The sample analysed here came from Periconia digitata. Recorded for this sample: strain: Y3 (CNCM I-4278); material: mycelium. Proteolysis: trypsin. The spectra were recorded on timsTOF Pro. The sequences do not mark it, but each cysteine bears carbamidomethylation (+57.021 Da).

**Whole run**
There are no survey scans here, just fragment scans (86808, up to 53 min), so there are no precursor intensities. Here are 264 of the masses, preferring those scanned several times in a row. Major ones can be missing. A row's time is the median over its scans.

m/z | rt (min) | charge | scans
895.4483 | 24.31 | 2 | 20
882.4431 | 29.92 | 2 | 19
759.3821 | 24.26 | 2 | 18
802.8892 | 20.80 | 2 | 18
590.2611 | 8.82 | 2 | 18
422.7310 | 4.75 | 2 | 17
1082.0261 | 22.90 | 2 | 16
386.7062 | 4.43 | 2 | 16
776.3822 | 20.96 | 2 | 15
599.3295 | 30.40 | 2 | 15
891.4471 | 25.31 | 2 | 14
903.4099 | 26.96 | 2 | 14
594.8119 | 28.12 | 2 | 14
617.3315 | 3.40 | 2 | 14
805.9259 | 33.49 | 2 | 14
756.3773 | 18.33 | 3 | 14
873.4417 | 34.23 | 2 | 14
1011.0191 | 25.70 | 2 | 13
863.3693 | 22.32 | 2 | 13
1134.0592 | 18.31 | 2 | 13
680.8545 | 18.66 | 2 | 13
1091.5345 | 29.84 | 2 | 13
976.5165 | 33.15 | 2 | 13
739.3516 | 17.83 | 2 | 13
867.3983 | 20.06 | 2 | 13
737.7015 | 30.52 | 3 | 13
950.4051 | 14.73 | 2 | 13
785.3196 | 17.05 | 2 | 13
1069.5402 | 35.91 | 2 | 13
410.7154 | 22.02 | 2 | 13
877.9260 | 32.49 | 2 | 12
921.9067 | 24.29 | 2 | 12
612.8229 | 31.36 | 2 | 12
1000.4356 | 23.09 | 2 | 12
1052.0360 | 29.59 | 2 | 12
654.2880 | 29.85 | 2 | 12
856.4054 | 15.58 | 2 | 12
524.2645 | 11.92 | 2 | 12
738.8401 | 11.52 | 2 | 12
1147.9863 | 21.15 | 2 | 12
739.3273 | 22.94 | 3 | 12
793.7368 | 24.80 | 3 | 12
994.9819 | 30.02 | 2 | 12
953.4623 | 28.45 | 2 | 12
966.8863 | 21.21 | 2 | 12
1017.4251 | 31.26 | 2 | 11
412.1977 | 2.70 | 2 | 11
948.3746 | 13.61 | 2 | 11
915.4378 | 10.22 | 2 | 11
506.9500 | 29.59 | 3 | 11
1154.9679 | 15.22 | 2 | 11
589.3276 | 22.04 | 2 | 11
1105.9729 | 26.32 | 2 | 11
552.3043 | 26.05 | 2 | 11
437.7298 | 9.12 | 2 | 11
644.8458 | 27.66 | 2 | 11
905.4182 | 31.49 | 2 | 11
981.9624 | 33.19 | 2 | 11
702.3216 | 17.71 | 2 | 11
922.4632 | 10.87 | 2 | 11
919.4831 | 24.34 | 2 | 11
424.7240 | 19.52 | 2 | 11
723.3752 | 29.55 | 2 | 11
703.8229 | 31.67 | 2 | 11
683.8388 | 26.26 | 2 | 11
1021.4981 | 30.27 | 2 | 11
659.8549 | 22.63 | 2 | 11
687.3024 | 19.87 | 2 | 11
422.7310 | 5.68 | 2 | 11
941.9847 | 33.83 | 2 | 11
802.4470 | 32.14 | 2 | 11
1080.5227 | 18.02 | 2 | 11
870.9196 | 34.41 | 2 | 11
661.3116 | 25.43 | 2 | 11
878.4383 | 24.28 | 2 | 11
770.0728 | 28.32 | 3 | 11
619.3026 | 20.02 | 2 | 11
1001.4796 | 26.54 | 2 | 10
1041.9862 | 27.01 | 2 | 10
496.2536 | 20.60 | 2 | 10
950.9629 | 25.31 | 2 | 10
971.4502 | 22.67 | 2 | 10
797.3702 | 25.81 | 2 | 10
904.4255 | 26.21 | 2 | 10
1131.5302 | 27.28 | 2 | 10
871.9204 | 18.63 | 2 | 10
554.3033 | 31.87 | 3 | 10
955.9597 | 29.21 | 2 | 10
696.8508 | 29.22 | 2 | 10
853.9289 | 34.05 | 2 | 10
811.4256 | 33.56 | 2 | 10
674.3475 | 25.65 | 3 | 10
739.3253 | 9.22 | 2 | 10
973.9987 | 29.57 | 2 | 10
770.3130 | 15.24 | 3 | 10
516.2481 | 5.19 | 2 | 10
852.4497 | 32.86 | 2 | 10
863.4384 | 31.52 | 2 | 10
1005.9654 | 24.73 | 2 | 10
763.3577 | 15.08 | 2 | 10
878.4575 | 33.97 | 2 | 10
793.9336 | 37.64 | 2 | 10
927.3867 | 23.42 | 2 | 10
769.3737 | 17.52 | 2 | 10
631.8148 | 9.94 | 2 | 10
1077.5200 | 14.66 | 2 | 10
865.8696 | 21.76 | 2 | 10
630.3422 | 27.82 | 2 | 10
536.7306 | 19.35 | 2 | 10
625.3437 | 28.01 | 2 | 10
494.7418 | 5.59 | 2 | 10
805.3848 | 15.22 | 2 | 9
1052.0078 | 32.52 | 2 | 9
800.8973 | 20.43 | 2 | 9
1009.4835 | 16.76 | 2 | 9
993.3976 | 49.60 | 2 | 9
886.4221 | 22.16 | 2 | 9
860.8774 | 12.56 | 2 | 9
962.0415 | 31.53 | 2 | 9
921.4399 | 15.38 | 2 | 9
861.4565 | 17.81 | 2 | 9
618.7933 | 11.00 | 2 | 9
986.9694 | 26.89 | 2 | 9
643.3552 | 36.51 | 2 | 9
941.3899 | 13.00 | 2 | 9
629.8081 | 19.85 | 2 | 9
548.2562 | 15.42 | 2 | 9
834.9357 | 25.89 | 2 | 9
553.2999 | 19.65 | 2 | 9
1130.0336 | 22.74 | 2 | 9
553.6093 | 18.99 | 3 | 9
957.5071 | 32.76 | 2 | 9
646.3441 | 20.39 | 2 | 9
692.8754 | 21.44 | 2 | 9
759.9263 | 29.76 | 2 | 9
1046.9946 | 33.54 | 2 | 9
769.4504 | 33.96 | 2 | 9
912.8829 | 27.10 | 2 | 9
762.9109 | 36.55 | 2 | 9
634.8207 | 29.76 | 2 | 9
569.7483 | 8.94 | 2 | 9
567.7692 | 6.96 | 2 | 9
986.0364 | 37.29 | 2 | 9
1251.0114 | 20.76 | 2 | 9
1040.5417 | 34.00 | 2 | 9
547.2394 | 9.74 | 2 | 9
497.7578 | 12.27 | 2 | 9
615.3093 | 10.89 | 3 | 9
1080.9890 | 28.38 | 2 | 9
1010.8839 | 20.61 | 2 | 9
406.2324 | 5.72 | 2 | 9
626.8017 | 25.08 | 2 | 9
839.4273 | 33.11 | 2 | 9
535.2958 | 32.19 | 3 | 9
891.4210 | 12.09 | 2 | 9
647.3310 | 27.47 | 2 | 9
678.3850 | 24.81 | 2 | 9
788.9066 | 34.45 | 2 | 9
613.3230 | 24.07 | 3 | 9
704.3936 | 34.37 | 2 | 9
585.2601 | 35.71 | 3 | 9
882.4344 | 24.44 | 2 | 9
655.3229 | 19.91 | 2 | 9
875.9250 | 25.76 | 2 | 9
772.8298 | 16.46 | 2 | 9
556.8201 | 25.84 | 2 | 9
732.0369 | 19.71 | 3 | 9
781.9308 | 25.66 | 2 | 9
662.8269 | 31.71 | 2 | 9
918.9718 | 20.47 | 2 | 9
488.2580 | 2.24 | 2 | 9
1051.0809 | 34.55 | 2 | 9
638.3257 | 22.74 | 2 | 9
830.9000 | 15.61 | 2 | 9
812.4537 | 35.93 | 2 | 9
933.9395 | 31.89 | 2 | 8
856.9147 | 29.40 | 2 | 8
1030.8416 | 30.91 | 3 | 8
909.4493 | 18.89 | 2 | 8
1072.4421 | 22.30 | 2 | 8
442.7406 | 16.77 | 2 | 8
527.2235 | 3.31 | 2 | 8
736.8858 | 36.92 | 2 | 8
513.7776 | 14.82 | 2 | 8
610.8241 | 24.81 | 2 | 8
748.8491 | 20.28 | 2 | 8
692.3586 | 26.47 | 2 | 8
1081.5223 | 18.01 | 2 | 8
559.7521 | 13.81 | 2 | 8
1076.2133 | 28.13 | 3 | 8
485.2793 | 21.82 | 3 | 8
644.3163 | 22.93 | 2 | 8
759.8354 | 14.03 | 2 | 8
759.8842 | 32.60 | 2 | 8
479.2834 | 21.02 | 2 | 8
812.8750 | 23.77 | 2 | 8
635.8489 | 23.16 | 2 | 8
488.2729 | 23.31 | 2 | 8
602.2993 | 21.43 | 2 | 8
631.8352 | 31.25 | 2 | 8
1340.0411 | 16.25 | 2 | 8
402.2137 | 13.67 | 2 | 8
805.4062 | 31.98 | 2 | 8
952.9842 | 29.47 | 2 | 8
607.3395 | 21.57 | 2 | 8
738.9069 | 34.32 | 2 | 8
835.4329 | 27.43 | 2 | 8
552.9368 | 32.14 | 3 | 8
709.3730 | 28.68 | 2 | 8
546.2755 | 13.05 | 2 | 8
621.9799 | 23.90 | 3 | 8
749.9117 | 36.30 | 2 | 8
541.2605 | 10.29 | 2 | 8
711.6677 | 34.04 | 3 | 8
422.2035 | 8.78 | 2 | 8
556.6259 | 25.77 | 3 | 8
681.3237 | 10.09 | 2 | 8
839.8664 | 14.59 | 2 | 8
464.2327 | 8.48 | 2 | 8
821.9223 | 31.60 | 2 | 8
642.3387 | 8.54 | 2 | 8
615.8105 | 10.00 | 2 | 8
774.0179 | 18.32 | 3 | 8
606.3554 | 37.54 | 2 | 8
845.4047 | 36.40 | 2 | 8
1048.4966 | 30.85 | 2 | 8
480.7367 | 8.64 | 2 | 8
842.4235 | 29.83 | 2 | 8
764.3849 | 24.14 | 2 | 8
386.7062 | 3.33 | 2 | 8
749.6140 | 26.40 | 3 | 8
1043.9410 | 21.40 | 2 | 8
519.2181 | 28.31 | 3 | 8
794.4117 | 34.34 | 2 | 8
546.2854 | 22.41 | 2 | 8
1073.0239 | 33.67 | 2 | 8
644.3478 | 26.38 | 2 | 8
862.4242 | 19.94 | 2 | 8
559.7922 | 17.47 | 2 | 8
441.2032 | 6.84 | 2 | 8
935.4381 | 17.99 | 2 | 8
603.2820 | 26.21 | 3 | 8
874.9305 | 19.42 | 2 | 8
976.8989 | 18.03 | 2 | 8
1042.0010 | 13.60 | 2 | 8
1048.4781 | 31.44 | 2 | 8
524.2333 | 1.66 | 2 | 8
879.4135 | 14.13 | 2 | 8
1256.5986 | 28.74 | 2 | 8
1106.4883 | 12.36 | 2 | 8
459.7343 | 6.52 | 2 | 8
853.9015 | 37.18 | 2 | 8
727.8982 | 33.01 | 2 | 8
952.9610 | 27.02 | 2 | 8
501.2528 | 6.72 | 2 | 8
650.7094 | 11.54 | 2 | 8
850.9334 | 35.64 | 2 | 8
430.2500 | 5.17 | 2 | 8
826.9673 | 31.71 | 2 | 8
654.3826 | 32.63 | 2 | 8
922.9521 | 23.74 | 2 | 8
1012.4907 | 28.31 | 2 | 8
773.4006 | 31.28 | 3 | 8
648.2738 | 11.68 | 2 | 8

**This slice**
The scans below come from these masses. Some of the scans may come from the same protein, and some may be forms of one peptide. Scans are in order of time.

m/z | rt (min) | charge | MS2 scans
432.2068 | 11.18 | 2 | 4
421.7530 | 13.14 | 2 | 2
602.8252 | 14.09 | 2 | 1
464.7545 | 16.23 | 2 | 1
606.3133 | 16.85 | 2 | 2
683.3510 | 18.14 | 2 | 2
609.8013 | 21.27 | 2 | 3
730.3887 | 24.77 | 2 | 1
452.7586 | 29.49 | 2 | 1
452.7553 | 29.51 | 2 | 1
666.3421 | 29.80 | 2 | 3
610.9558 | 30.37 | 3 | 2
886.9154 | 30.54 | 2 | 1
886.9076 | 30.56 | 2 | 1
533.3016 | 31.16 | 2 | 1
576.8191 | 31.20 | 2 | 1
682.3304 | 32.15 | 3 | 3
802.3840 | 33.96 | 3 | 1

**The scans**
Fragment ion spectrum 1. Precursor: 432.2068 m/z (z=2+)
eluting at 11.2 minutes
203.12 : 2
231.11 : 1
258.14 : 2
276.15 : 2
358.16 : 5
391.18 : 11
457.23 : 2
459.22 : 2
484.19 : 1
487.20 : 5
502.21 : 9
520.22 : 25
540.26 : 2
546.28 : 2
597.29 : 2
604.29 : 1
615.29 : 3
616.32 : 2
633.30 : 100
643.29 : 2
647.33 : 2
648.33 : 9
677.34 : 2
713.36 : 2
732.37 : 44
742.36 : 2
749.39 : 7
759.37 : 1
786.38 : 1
Matched peaks: a2 203.12; b2 231.11; y2-H2O 258.14; y2 276.15; int(IED) 358.16; y3 391.18; int(VIED) 457.23; int(IEDE) 487.20; y4-H2O 502.21; y4 520.22; y5-H2O 615.29; y5 633.30; y6 732.37
Proposed peptides:
#1 MVIEDEK (prob. 0.99)

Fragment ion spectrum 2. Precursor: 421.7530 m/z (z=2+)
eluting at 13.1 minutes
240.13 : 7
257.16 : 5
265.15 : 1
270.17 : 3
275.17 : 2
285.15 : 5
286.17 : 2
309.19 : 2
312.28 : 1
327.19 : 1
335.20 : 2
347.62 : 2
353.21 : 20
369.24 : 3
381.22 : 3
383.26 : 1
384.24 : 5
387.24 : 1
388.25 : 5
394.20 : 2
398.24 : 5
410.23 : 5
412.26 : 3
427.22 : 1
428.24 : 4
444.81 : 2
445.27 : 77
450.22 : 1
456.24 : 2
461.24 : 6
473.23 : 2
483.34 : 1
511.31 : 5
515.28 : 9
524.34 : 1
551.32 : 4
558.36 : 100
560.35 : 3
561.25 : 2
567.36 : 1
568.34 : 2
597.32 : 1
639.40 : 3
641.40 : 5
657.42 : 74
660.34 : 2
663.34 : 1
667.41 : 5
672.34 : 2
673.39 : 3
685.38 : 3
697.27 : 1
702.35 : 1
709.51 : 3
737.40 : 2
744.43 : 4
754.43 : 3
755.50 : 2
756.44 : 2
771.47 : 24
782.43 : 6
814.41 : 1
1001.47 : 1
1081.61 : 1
Matched peaks: a3 257.16; y2 275.17; b3 285.15; y3 388.25; b4 398.24; y4-NH3 428.24; y4 445.27; y5 558.36; b6 568.34; y6 657.42; y7-NH3 754.43; y7 771.47
Proposed peptides:
#1 ANVIGIQK (prob. 0.99)

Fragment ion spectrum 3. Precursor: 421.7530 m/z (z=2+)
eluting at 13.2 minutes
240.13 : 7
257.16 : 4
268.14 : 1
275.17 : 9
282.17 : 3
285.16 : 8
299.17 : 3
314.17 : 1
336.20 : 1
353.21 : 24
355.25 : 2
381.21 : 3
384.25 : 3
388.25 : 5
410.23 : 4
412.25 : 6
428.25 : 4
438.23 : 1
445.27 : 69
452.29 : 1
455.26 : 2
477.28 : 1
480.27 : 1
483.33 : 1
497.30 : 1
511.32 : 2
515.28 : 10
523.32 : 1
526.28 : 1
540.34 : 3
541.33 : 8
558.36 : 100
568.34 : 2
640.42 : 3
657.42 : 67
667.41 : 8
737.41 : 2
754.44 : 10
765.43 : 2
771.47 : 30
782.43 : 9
The same precursor as scan 2 and at about the same time. The peaks in common include that scan's b3, b6, y2, y3, y4, y5, y6 and y7.
Matched peaks: a3 257.16; y2 275.17; b3 285.16; int(GIQ) 299.17; b4-NH3 381.21; y3 388.25; int(IGIQ) 412.25; y4-NH3 428.25; b5-NH3 438.23; y4 445.27; b5 455.26; a6 540.34; y5-NH3 541.33; y5 558.36; b6 568.34; y6 657.42; y7-NH3 754.44; y7 771.47
Proposed peptides:
#1 ANVIGIQK (prob. 0.99)

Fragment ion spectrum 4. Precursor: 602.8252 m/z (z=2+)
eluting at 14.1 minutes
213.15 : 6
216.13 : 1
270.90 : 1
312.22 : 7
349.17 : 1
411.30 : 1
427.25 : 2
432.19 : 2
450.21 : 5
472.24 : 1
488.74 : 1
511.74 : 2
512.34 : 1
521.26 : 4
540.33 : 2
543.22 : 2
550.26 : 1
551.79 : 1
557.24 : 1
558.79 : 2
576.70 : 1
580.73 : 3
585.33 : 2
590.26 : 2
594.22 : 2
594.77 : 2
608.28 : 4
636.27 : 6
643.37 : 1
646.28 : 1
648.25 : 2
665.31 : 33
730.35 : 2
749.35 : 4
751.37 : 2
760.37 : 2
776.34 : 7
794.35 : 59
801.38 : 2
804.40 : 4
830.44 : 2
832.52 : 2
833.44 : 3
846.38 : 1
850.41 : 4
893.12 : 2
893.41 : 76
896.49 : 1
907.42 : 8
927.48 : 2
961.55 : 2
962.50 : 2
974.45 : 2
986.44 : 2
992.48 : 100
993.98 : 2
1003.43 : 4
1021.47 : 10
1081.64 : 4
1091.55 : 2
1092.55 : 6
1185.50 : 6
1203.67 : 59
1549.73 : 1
Matched peaks: b2 213.15; y2-H2O 216.13; b3 312.22; y3 349.17; b4 411.30; int(VVVE) 427.25; y4 450.21; a5 512.34; y5 521.26; b5 540.33; y6 608.28; y7 665.31; y8-H2O 776.34; y8 794.35; y9 893.41; y10 992.48; y11 1091.55
Proposed peptides:
#1 IVVVEGSATDSK (prob. 0.99)

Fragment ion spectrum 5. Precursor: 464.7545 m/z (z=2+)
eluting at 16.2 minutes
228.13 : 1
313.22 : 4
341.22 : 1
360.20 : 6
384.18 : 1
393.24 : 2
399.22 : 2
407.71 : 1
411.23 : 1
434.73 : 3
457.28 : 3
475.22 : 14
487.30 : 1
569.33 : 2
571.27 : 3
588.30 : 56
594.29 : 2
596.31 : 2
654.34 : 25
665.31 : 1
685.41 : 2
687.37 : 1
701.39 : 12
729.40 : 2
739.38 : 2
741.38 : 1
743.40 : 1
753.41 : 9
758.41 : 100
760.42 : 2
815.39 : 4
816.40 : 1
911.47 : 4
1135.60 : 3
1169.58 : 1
Matched peaks: b4 341.22; y3 360.20; int(GIID) 399.22; y4 475.22; y5 588.30; y6 701.39; y7-NH3 741.38; y7 758.41
Proposed peptides:
#1 AVGIIDANR (prob. 0.90)

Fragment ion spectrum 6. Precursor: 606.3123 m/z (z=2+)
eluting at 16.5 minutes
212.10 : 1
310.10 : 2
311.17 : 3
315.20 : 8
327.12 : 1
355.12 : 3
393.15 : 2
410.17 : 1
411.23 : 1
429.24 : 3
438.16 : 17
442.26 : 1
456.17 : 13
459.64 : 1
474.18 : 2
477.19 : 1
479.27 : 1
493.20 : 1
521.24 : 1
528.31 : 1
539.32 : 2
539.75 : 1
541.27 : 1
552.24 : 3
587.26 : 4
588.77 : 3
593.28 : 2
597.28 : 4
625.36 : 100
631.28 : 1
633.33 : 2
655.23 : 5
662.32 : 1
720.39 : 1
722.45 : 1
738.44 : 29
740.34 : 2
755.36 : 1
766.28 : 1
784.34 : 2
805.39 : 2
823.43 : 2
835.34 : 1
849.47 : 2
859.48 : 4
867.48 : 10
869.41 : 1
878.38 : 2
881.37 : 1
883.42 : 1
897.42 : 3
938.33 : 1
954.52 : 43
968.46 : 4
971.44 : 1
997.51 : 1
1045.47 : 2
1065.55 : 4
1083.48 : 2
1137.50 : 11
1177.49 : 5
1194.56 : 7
Matched peaks: int(NP) 212.10; y3 315.20; b3-H2O 327.12; y4-H2O 411.23; y4 429.24; b4-H2O 456.17; b4 474.18; y5 528.31; b5 587.26; y6 625.36; y7 738.44; y8-H2O 849.47; y8 867.48; b8 897.42; y9 954.52; y10-NH3 1065.55
Proposed peptides:
#1 EQSELPVNPAK (prob. 0.99)

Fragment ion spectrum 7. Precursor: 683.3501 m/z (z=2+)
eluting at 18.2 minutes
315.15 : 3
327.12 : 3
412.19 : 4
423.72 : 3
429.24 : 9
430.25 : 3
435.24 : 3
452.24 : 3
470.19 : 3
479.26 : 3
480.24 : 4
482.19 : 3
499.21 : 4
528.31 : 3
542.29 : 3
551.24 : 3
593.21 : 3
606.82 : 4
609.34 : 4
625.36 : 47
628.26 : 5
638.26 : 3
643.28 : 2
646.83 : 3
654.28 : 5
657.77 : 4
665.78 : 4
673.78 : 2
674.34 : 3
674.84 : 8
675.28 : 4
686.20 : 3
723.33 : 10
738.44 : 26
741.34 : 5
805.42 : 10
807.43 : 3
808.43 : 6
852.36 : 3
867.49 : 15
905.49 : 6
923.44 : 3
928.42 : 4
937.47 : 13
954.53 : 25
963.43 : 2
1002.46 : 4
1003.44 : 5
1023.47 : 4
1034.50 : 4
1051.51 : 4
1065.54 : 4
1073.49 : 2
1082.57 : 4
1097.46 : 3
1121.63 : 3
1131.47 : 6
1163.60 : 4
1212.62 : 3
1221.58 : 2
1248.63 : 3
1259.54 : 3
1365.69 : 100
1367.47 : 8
Against scan 6, this peptide measures about 154.08 Da heavier. The peaks in common include that scan's y4, y5, y6, y7, y8 and y9. Moved by the same mass: scan 6's b4 to 628.26 (b6 here), b5 to 741.34 (b7 here), b8 to 1051.51 (b10 here).
Matched peaks: b4 412.19; y4 429.24; int(PVNPA) 479.26; b5-NH3 482.19; b5 499.21; y5 528.31; y6 625.36; b6 628.26; parent-H2O++ 674.34; parent-NH3++ 674.84; b7-H2O 723.33; y7 738.44; b7 741.34; y8 867.49; b9 937.47; y9 954.53; b10-NH3 1034.50; b10 1051.51; y10-NH3 1065.54; y10 1082.57; parent 1365.69
Proposed peptides:
#1 GPEQSELPVNPAK (prob. 0.99)

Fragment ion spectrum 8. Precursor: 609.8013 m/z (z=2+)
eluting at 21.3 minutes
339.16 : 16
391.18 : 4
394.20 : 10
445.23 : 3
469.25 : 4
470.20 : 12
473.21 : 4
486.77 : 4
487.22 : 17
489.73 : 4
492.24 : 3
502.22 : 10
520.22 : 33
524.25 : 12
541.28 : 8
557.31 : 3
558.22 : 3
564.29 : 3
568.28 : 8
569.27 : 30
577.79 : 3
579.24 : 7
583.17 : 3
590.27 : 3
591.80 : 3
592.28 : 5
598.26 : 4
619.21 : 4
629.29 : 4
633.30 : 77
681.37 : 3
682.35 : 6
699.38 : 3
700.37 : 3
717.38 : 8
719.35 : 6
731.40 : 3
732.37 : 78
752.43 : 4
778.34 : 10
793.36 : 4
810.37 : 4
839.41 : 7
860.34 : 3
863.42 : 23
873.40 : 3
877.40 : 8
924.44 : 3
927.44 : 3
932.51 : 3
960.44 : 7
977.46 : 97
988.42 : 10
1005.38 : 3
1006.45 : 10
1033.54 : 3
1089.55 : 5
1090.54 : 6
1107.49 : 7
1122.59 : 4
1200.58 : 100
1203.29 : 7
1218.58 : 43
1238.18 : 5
Relative to scan 1, the neutral mass is about 355.19 Da heavier. Shared peaks include scan 1's y3, y4, y5 and y6.
Matched peaks: b3-NH3 339.16; y3 391.18; b4-NH3 470.20; y4-H2O 502.22; y4 520.22; b5-H2O 568.28; b5-NH3 569.27; y5 633.30; b6-H2O 681.37; b6-NH3 682.35; b6 699.38; y6 732.37; y7 863.42; y8-NH3 960.44; y8 977.46; y9 1090.54
Proposed peptides:
#1 QINMVIEDEK (prob. 0.99)

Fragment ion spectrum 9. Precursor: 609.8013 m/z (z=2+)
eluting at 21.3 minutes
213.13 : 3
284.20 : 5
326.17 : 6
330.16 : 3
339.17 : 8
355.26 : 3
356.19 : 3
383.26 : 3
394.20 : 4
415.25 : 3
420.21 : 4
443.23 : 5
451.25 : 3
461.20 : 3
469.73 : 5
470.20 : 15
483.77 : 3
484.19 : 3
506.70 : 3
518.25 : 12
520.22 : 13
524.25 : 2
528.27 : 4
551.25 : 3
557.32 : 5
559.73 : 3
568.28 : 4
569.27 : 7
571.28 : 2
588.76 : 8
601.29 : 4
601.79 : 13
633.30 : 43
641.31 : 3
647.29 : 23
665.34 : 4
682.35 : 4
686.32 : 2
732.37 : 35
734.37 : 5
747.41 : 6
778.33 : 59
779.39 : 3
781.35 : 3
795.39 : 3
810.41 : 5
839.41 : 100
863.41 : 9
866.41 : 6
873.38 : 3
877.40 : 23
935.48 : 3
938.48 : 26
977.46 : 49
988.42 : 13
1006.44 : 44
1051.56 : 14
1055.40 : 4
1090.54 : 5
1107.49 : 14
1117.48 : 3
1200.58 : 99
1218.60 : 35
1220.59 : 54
The same precursor as scan 8 and at about the same time. Recurring here: that scan's y4, y5, y6, y7, y8 and y9.
Matched peaks: b3-NH3 339.17; b3 356.19; b4-NH3 470.20; y4 520.22; b5-H2O 568.28; b5-NH3 569.27; parent-NH3++ 601.29; y5 633.30; b6-NH3 682.35; y6 732.37; b7-H2O 810.41; y7 863.41; y8 977.46; y9 1090.54; parent 1218.60
Proposed peptides:
#1 QINMVIEDEK (prob. 0.99)

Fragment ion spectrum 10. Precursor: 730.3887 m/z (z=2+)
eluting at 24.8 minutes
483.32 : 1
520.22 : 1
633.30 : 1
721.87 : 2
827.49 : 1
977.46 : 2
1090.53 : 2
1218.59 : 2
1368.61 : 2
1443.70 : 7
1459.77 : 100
Relative to scan 8, the neutral mass is about 241.17 Da heavier. Recurring here: that scan's y4, y5, y8 and y9.
Matched peaks: b4 483.32; y4 520.22; y5 633.30; parent-NH3++ 721.87; b7 827.49; y8 977.46; y9 1090.53; y10 1218.59; parent 1459.77
Proposed peptides:
#1 KLQINMVIEDEK (prob. 0.90)

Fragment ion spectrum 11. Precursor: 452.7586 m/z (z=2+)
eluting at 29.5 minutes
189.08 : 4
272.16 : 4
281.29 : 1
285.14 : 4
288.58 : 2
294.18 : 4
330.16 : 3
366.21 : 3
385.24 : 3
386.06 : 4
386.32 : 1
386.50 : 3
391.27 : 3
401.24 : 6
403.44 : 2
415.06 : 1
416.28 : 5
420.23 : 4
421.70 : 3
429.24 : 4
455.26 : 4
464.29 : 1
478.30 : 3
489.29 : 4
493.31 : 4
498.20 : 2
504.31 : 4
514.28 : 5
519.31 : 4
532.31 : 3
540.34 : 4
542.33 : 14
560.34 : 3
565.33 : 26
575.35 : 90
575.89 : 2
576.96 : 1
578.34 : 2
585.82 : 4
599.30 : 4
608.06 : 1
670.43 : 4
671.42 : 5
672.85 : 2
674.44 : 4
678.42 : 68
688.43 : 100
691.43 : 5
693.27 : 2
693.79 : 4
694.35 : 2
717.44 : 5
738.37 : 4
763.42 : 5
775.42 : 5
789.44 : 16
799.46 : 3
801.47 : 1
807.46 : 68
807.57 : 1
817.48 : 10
Matched peaks: a2 189.08; y2 294.18; b3 330.16; int(PAIF) 429.24; y4 478.30; y5 575.35; y6 688.43; y7-H2O 799.46; y7 817.48
Proposed peptides:
#1 SELPAIFK (prob. 0.99)

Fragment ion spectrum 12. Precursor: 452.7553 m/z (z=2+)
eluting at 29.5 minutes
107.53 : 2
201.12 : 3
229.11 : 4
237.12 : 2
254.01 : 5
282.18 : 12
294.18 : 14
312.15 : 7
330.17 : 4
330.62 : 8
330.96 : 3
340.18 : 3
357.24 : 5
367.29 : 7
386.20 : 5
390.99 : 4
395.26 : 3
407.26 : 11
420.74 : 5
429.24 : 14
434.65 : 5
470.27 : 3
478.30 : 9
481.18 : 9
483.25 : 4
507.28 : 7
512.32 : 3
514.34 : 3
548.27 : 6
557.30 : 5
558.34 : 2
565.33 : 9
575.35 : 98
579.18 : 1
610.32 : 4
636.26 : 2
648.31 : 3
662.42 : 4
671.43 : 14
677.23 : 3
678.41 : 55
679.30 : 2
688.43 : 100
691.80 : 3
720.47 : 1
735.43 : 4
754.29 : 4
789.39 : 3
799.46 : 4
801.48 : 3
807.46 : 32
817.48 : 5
The same precursor as scan 11 and at about the same time. The peaks in common include that scan's b3, y2, y4, y5, y6 and y7.
Matched peaks: int(LPA) 282.18; y2 294.18; b3-H2O 312.15; b3 330.17; int(ELP) 340.18; y3 407.26; y4 478.30; y5 575.35; y6 688.43; y7-H2O 799.46; y7 817.48
Proposed peptides:
#1 SELPAIFK (prob. 0.99)

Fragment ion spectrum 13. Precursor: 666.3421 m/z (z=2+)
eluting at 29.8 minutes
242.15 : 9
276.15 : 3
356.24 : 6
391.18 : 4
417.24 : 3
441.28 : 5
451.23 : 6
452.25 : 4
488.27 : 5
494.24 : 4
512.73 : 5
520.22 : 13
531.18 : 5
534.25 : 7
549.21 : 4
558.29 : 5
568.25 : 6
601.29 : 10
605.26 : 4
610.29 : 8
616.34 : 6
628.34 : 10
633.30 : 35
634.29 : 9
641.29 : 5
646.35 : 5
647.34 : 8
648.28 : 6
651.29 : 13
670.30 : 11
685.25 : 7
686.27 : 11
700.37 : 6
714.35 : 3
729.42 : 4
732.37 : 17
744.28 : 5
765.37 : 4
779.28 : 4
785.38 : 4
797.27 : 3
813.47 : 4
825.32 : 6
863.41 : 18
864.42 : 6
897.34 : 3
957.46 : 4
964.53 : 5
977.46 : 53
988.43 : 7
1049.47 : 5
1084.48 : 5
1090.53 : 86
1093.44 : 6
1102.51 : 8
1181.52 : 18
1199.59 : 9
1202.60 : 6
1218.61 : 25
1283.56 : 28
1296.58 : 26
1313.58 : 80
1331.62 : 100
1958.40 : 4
Compared with scan 8, this peptide measures about 113.08 Da heavier. The peaks in common include that scan's y3, y4, y5, y6, y7, y8 and y9.
Matched peaks: b2 242.15; y2 276.15; y3 391.18; b4-NH3 452.25; y4 520.22; y10-NH3++ 601.29; y5 633.30; y6-H2O 714.35; y6 732.37; y7 863.41; y8 977.46; y9 1090.53; y10 1218.61
Proposed peptides:
#1 LQINMVIEDEK (prob. 0.99)

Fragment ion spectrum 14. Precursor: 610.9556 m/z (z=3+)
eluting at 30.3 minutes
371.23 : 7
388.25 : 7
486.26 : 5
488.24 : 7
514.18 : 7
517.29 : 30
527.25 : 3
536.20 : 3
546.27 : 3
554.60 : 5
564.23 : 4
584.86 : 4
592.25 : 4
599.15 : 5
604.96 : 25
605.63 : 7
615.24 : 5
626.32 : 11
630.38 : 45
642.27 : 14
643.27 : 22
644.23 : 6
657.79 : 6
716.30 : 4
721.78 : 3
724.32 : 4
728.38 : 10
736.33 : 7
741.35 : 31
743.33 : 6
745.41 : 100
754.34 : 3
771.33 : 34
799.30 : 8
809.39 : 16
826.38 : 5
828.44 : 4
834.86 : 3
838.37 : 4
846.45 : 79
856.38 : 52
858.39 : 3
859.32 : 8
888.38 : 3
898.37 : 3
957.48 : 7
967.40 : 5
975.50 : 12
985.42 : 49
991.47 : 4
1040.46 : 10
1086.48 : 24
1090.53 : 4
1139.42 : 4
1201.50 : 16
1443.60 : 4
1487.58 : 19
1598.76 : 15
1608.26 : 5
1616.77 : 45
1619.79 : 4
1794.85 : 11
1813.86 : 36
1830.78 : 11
Matched peaks: y3-NH3 371.23; y3 388.25; y8++ 488.24; y4 517.29; b10-H2O++ 592.25; parent-H2O+++ 604.96; b5 626.32; y5 630.38; b11++ 657.79; b6-NH3 724.32; y6-NH3 728.38; y12-NH3++ 736.33; b6 741.35; y6 745.41; y7-H2O 828.44; b7-H2O 838.37; y7 846.45; b7 856.38; y8-H2O 957.48; b8-H2O 967.40; y8 975.50; b8 985.42; b9 1086.48; y9 1090.53; b10 1201.50; b12 1443.60; y13-H2O 1598.76; y13 1616.77
Proposed peptides:
#1 DVKPWDDETDLEQLK (prob. 0.99)

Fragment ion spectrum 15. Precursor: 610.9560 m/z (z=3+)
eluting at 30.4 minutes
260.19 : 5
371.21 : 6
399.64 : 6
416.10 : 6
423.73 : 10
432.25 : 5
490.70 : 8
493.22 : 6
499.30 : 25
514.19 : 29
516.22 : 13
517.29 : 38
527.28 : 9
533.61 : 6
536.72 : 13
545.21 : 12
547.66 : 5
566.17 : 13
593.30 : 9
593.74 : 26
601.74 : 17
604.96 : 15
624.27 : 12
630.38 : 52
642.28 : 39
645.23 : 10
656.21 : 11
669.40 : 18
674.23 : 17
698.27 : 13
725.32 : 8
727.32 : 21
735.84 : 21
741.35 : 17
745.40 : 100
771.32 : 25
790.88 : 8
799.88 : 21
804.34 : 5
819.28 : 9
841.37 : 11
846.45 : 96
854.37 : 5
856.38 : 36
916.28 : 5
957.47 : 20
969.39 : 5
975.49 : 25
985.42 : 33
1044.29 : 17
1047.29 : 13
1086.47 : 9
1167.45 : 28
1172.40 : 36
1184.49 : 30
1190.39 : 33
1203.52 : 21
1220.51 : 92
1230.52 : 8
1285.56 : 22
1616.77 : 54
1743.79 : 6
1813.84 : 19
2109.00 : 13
The same precursor as scan 14 and at about the same time. Recurring here: scan 14's b8, b9, y4, y5, y6, y7, y8 and y13.
Matched peaks: y7++ 423.73; b8++ 493.22; int(PWDD) 514.19; y4 517.29; parent-H2O+++ 604.96; y5 630.38; y12-H2O++ 735.84; b6 741.35; y6 745.40; y13-H2O++ 799.88; y7 846.45; b7 856.38; y8-H2O 957.47; y8 975.49; b8 985.42; b9 1086.47; y13 1616.77
Proposed peptides:
#1 DVKPWDDETDLEQLK (prob. 0.99)

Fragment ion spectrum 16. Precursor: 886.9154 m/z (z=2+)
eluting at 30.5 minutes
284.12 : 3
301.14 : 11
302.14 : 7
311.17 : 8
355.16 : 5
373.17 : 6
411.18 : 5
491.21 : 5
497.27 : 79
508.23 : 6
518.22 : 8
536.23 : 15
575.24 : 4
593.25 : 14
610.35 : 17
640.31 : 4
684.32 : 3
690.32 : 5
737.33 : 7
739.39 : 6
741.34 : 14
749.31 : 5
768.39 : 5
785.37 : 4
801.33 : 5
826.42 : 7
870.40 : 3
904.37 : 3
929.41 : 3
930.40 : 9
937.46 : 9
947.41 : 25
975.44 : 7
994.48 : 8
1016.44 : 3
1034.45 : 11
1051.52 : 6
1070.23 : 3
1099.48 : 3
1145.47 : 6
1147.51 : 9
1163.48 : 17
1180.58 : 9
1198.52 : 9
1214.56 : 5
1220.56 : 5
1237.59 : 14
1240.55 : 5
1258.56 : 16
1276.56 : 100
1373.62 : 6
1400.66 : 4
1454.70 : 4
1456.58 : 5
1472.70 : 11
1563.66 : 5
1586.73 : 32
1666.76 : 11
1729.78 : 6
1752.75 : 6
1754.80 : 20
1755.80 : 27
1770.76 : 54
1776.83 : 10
Matched peaks: b3-H2O 284.12; y3 301.14; b3 302.14; int(PVN) 311.17; b4-H2O 355.16; b4 373.17; y5 497.27; b5-H2O 518.22; b5 536.23; b6-H2O 575.24; b6 593.25; y6 610.35; int(PEQSEL) 684.32; b7 690.32; y7 739.39; b8-H2O 801.33; y8 826.42; b9-H2O 929.41; b9-NH3 930.40; y9-NH3 937.46; b9 947.41; b10-H2O 1016.44; b10 1034.45; b11-H2O 1145.47; b11 1163.48; y11 1180.58; y12-NH3 1220.56; y12 1237.59; b12-H2O 1258.56; b12 1276.56; b13 1373.62; y13 1400.66; b14-H2O 1454.70; b14 1472.70; b15 1586.73; b16-NH3 1666.76
Proposed peptides:
#1 EATAYGPEQSELPVNPA (prob. 0.99)

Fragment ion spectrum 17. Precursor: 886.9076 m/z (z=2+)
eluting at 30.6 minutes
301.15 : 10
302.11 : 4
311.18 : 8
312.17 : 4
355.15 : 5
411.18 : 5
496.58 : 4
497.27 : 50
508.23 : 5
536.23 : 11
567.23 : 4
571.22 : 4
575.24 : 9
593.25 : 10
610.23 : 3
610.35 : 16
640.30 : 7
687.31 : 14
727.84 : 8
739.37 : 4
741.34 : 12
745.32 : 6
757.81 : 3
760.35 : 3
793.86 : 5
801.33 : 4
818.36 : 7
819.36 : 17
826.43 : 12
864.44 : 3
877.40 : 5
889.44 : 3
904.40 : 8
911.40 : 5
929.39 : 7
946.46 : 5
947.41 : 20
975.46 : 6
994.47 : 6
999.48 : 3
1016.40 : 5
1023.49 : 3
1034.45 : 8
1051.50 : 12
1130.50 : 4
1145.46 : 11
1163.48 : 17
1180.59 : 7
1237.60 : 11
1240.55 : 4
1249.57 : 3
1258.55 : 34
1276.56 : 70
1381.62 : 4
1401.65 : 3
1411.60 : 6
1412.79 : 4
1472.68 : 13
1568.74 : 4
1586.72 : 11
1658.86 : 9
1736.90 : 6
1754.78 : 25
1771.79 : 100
Same precursor as scan 16 and at about the same time. Recurring here: scan 16's b14, b15, y3, y5, y6, y8, y11 and y12.
Matched peaks: y3 301.15; b4-H2O 355.15; y5 497.27; a5 508.23; b5 536.23; b6-H2O 575.24; b6 593.25; y6 610.35; b8-H2O 801.33; b8 819.36; y8 826.43; b9-H2O 929.39; b9 947.41; b10 1034.45; b11-H2O 1145.46; b11 1163.48; y11 1180.59; y12 1237.60; b12-H2O 1258.55; b12 1276.56; b14 1472.68; b15-H2O 1568.74; b15 1586.72
Proposed peptides:
#1 EATAYGPEQSELPVNPA (prob. 0.99)

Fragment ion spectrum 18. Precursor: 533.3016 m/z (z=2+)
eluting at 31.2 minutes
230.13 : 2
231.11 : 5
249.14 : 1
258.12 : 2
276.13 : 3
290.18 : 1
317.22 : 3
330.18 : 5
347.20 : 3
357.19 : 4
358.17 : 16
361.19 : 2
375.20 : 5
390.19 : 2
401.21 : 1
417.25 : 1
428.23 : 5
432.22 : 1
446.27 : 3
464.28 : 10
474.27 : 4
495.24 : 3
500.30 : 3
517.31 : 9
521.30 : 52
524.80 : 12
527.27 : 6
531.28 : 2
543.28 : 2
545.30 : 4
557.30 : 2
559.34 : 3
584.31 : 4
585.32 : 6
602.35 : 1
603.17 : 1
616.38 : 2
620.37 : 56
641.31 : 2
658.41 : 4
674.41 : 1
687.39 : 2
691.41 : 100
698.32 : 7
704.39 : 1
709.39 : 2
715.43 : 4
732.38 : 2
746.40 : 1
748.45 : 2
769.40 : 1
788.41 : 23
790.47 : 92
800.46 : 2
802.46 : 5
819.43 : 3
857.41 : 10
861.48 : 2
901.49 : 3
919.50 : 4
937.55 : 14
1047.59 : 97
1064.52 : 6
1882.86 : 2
Matched peaks: b2-H2O 258.12; b2 276.13; y3 317.22; a3 347.20; b3-H2O 357.19; b3-NH3 358.17; b3 375.20; int(FVAV) 417.25; b4-H2O 428.23; y4 464.28; a5 517.31; y5 521.30; b5 545.30; b6-H2O 584.31; y6 620.37; y7 691.41; b8-H2O 788.41; y8 790.47; b9-H2O 901.49; b9 919.50; y9 937.55
Proposed peptides:
#1 QFVAVGFGIK (prob. 0.99)

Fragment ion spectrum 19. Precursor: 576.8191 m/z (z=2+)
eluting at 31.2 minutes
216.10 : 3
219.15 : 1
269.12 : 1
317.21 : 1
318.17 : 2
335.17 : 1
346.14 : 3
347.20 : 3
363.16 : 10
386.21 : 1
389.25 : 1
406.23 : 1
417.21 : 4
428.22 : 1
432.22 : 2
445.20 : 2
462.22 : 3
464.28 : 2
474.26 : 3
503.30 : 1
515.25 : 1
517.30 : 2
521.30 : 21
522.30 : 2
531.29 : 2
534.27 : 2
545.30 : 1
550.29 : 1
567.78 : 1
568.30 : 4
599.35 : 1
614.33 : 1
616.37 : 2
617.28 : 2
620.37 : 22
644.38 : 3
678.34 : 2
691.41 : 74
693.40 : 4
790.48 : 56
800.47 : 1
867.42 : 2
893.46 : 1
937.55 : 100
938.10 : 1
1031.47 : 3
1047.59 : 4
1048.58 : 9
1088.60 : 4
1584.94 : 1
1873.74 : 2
Compared with scan 18, the neutral mass is about 87.04 Da heavier. Recurring here: scan 18's y3, y4, y5, y6, y7, y8 and y9. Moved by the same mass: that scan's b2 to 363.16 (b3 here).
Matched peaks: b2 216.10; y3 317.21; a3 335.17; b3-NH3 346.14; b3 363.16; b4-NH3 445.20; y4 464.28; b5-H2O 515.25; y5 521.30; parent-NH3++ 568.30; b6-H2O 614.33; y6 620.37; y7 691.41; y8 790.48; b9 893.46; y9 937.55; y10-NH3 1048.58
Proposed peptides:
#1 SQFVAVGFGIK (prob. 0.99)

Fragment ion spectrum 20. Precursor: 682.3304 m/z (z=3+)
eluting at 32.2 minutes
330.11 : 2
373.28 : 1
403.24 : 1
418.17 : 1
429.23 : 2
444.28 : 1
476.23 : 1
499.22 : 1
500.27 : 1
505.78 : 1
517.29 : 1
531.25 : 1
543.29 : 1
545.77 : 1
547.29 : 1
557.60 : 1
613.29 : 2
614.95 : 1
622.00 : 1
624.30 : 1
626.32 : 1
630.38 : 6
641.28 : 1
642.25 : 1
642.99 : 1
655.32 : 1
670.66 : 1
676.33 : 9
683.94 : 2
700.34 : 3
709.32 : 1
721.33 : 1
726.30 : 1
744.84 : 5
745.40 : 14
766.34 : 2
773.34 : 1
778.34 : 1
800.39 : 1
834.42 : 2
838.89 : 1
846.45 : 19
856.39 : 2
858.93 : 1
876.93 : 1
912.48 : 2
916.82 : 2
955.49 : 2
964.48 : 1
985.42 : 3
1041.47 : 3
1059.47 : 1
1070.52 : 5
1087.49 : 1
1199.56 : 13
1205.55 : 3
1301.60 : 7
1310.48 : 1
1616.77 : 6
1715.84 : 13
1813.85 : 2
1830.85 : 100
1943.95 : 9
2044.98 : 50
Against scan 15, this peptide measures about 214.12 Da heavier. Shared peaks include scan 15's y4, y5, y6, y7 and y13. Moved by the same mass: that scan's b6 to 955.49 (b8 here), b7 to 1070.52 (b9 here), b8 to 1199.56 (b10 here).
Matched peaks: b4 429.23; y4-NH3 500.27; y4 517.29; y9++ 545.77; y5 630.38; parent-H2O+++ 676.33; y12++ 744.84; y6 745.40; y13-NH3++ 800.39; y7 846.45; b8 955.49; b9 1070.52; b10 1199.56; y10 1205.55; y13 1616.77; y14 1715.84; y15-NH3 1813.85; y15 1830.85; y16 1943.95
Proposed peptides:
#1 TLDVKPWDDETDLEQLK (prob. 0.99)

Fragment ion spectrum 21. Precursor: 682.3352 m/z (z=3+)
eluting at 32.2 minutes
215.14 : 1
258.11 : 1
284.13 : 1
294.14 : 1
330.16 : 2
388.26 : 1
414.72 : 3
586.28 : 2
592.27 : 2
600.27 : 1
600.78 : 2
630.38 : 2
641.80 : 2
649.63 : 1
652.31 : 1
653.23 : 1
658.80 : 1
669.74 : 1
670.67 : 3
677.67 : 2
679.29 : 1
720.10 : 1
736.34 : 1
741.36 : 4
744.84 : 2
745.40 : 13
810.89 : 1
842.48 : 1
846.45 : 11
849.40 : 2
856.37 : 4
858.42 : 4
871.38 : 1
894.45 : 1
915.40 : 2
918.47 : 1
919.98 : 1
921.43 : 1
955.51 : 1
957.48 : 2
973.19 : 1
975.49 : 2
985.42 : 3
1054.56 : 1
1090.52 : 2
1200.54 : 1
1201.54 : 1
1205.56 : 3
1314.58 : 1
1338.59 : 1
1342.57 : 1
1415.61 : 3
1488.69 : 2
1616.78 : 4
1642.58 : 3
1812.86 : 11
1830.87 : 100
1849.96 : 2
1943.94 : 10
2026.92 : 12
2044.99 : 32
The same precursor as scan 20 and at about the same time. Recurring here: that scan's y5, y6, y7, y10, y12++, y13, y15 and y16.
Matched peaks: b2 215.14; int(EQ) 258.11; b3 330.16; y3 388.26; y7-H2O++ 414.72; b10++ 600.27; y5 630.38; b11-H2O++ 641.80; y12-NH3++ 736.34; y12++ 744.84; y6 745.40; y7 846.45; y14-H2O++ 849.40; y14++ 858.42; y8-H2O 957.48; y8 975.49; y9 1090.52; y10 1205.56; b12 1415.61; y12 1488.69; y13 1616.78; y15-H2O 1812.86; y15 1830.87; y16 1943.94; parent 2044.99
Proposed peptides:
#1 TLDVKPWDDETDLEQLK (prob. 0.99)

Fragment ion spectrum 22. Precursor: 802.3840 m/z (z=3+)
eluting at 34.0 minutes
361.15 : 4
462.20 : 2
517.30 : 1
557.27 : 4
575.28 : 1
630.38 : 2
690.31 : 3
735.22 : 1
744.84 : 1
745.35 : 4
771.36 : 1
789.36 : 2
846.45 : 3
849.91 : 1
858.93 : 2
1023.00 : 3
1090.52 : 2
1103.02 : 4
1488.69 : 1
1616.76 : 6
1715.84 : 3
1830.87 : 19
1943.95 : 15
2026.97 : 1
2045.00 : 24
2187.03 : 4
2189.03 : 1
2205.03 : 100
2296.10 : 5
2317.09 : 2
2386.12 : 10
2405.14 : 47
Compared with scan 21, the neutral mass is about 360.15 Da heavier. The peaks in common include that scan's y5, y7, y9, y12, y12++, y13, y15 and y16. Moved by the same mass: that scan's b2 to 575.28 (b5 here), b3 to 690.31 (b6 here).
Matched peaks: b3 361.15; b4 462.20; y4 517.30; b5-H2O 557.27; b5 575.28; y5 630.38; b6 690.31; y12++ 744.84; b7-H2O 771.36; y7 846.45; y14-NH3++ 849.91; y17++ 1023.00; y9 1090.52; y18++ 1103.02; y12 1488.69; y13 1616.76; y14 1715.84; y15 1830.87; y16 1943.95; y17-H2O 2026.97; y17 2045.00; y18-H2O 2187.03; y18 2205.03; parent 2405.14
Proposed peptides:
#1 SICTLDVKPWDDETDLEQLK (prob. 0.99)

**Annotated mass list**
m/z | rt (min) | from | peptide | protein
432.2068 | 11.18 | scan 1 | MVIEDEK | Elongation factor 1-beta (A0A9W4U0U8)
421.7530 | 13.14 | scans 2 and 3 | ANVIGIQK | Elongation factor 1-beta (A0A9W4U0U8)
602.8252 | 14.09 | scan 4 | IVVVEGSATDSK | NAD(P)-binding domain-containing protein (A0A9W4U7U9)
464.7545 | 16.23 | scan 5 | AVGIIDANR | NAD(P)-binding domain-containing protein (A0A9W4U7U9)
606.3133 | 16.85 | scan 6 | EQSELPVNPAK | Elongation factor 1-beta (A0A9W4U0U8)
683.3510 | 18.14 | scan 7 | GPEQSELPVNPAK | Elongation factor 1-beta (A0A9W4U0U8)
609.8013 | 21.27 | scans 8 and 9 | QINMVIEDEK | Elongation factor 1-beta (A0A9W4U0U8)
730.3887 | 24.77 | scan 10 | KLQINMVIEDEK | Elongation factor 1-beta (A0A9W4U0U8)
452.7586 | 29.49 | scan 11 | SELPAIFK | NAD(P)-binding domain-containing protein (A0A9W4U7U9)
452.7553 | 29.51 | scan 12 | SELPAIFK | NAD(P)-binding domain-containing protein (A0A9W4U7U9)
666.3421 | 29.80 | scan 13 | LQINMVIEDEK | Elongation factor 1-beta (A0A9W4U0U8)
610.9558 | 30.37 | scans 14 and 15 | DVKPWDDETDLEQLK | Elongation factor 1-beta (A0A9W4U0U8)
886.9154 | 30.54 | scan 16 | EATAYGPEQSELPVNPA | Elongation factor 1-beta (A0A9W4U0U8)
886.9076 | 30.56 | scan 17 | EATAYGPEQSELPVNPA | Elongation factor 1-beta (A0A9W4U0U8)
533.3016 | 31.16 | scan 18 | QFVAVGFGIK | Elongation factor 1-beta (A0A9W4U0U8)
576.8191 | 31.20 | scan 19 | SQFVAVGFGIK | Elongation factor 1-beta (A0A9W4U0U8)
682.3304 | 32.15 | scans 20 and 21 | TLDVKPWDDETDLEQLK | Elongation factor 1-beta (A0A9W4U0U8)
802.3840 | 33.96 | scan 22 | SICTLDVKPWDDETDLEQLK | Elongation factor 1-beta (A0A9W4U0U8)

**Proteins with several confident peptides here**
- Scans 1, 2, 3, 6, 7, 8, 9, 10, 13, 14, 15, 16, 17, 18, 19, 20, 21 and 22: 13 peptides of Elongation factor 1-beta (PDIGIT_LOCUS971, A0A9W4U0U8). These scans cover residues 77-94, 144-171 and 179-201 of its 229 residues.
- Scans 4, 5, 11 and 12: 3 peptides of NAD(P)-binding domain-containing protein (PDIGIT_LOCUS2298, A0A9W4U7U9). These scans cover residues 49-60, 89-96 and 248-256 of its 256 residues.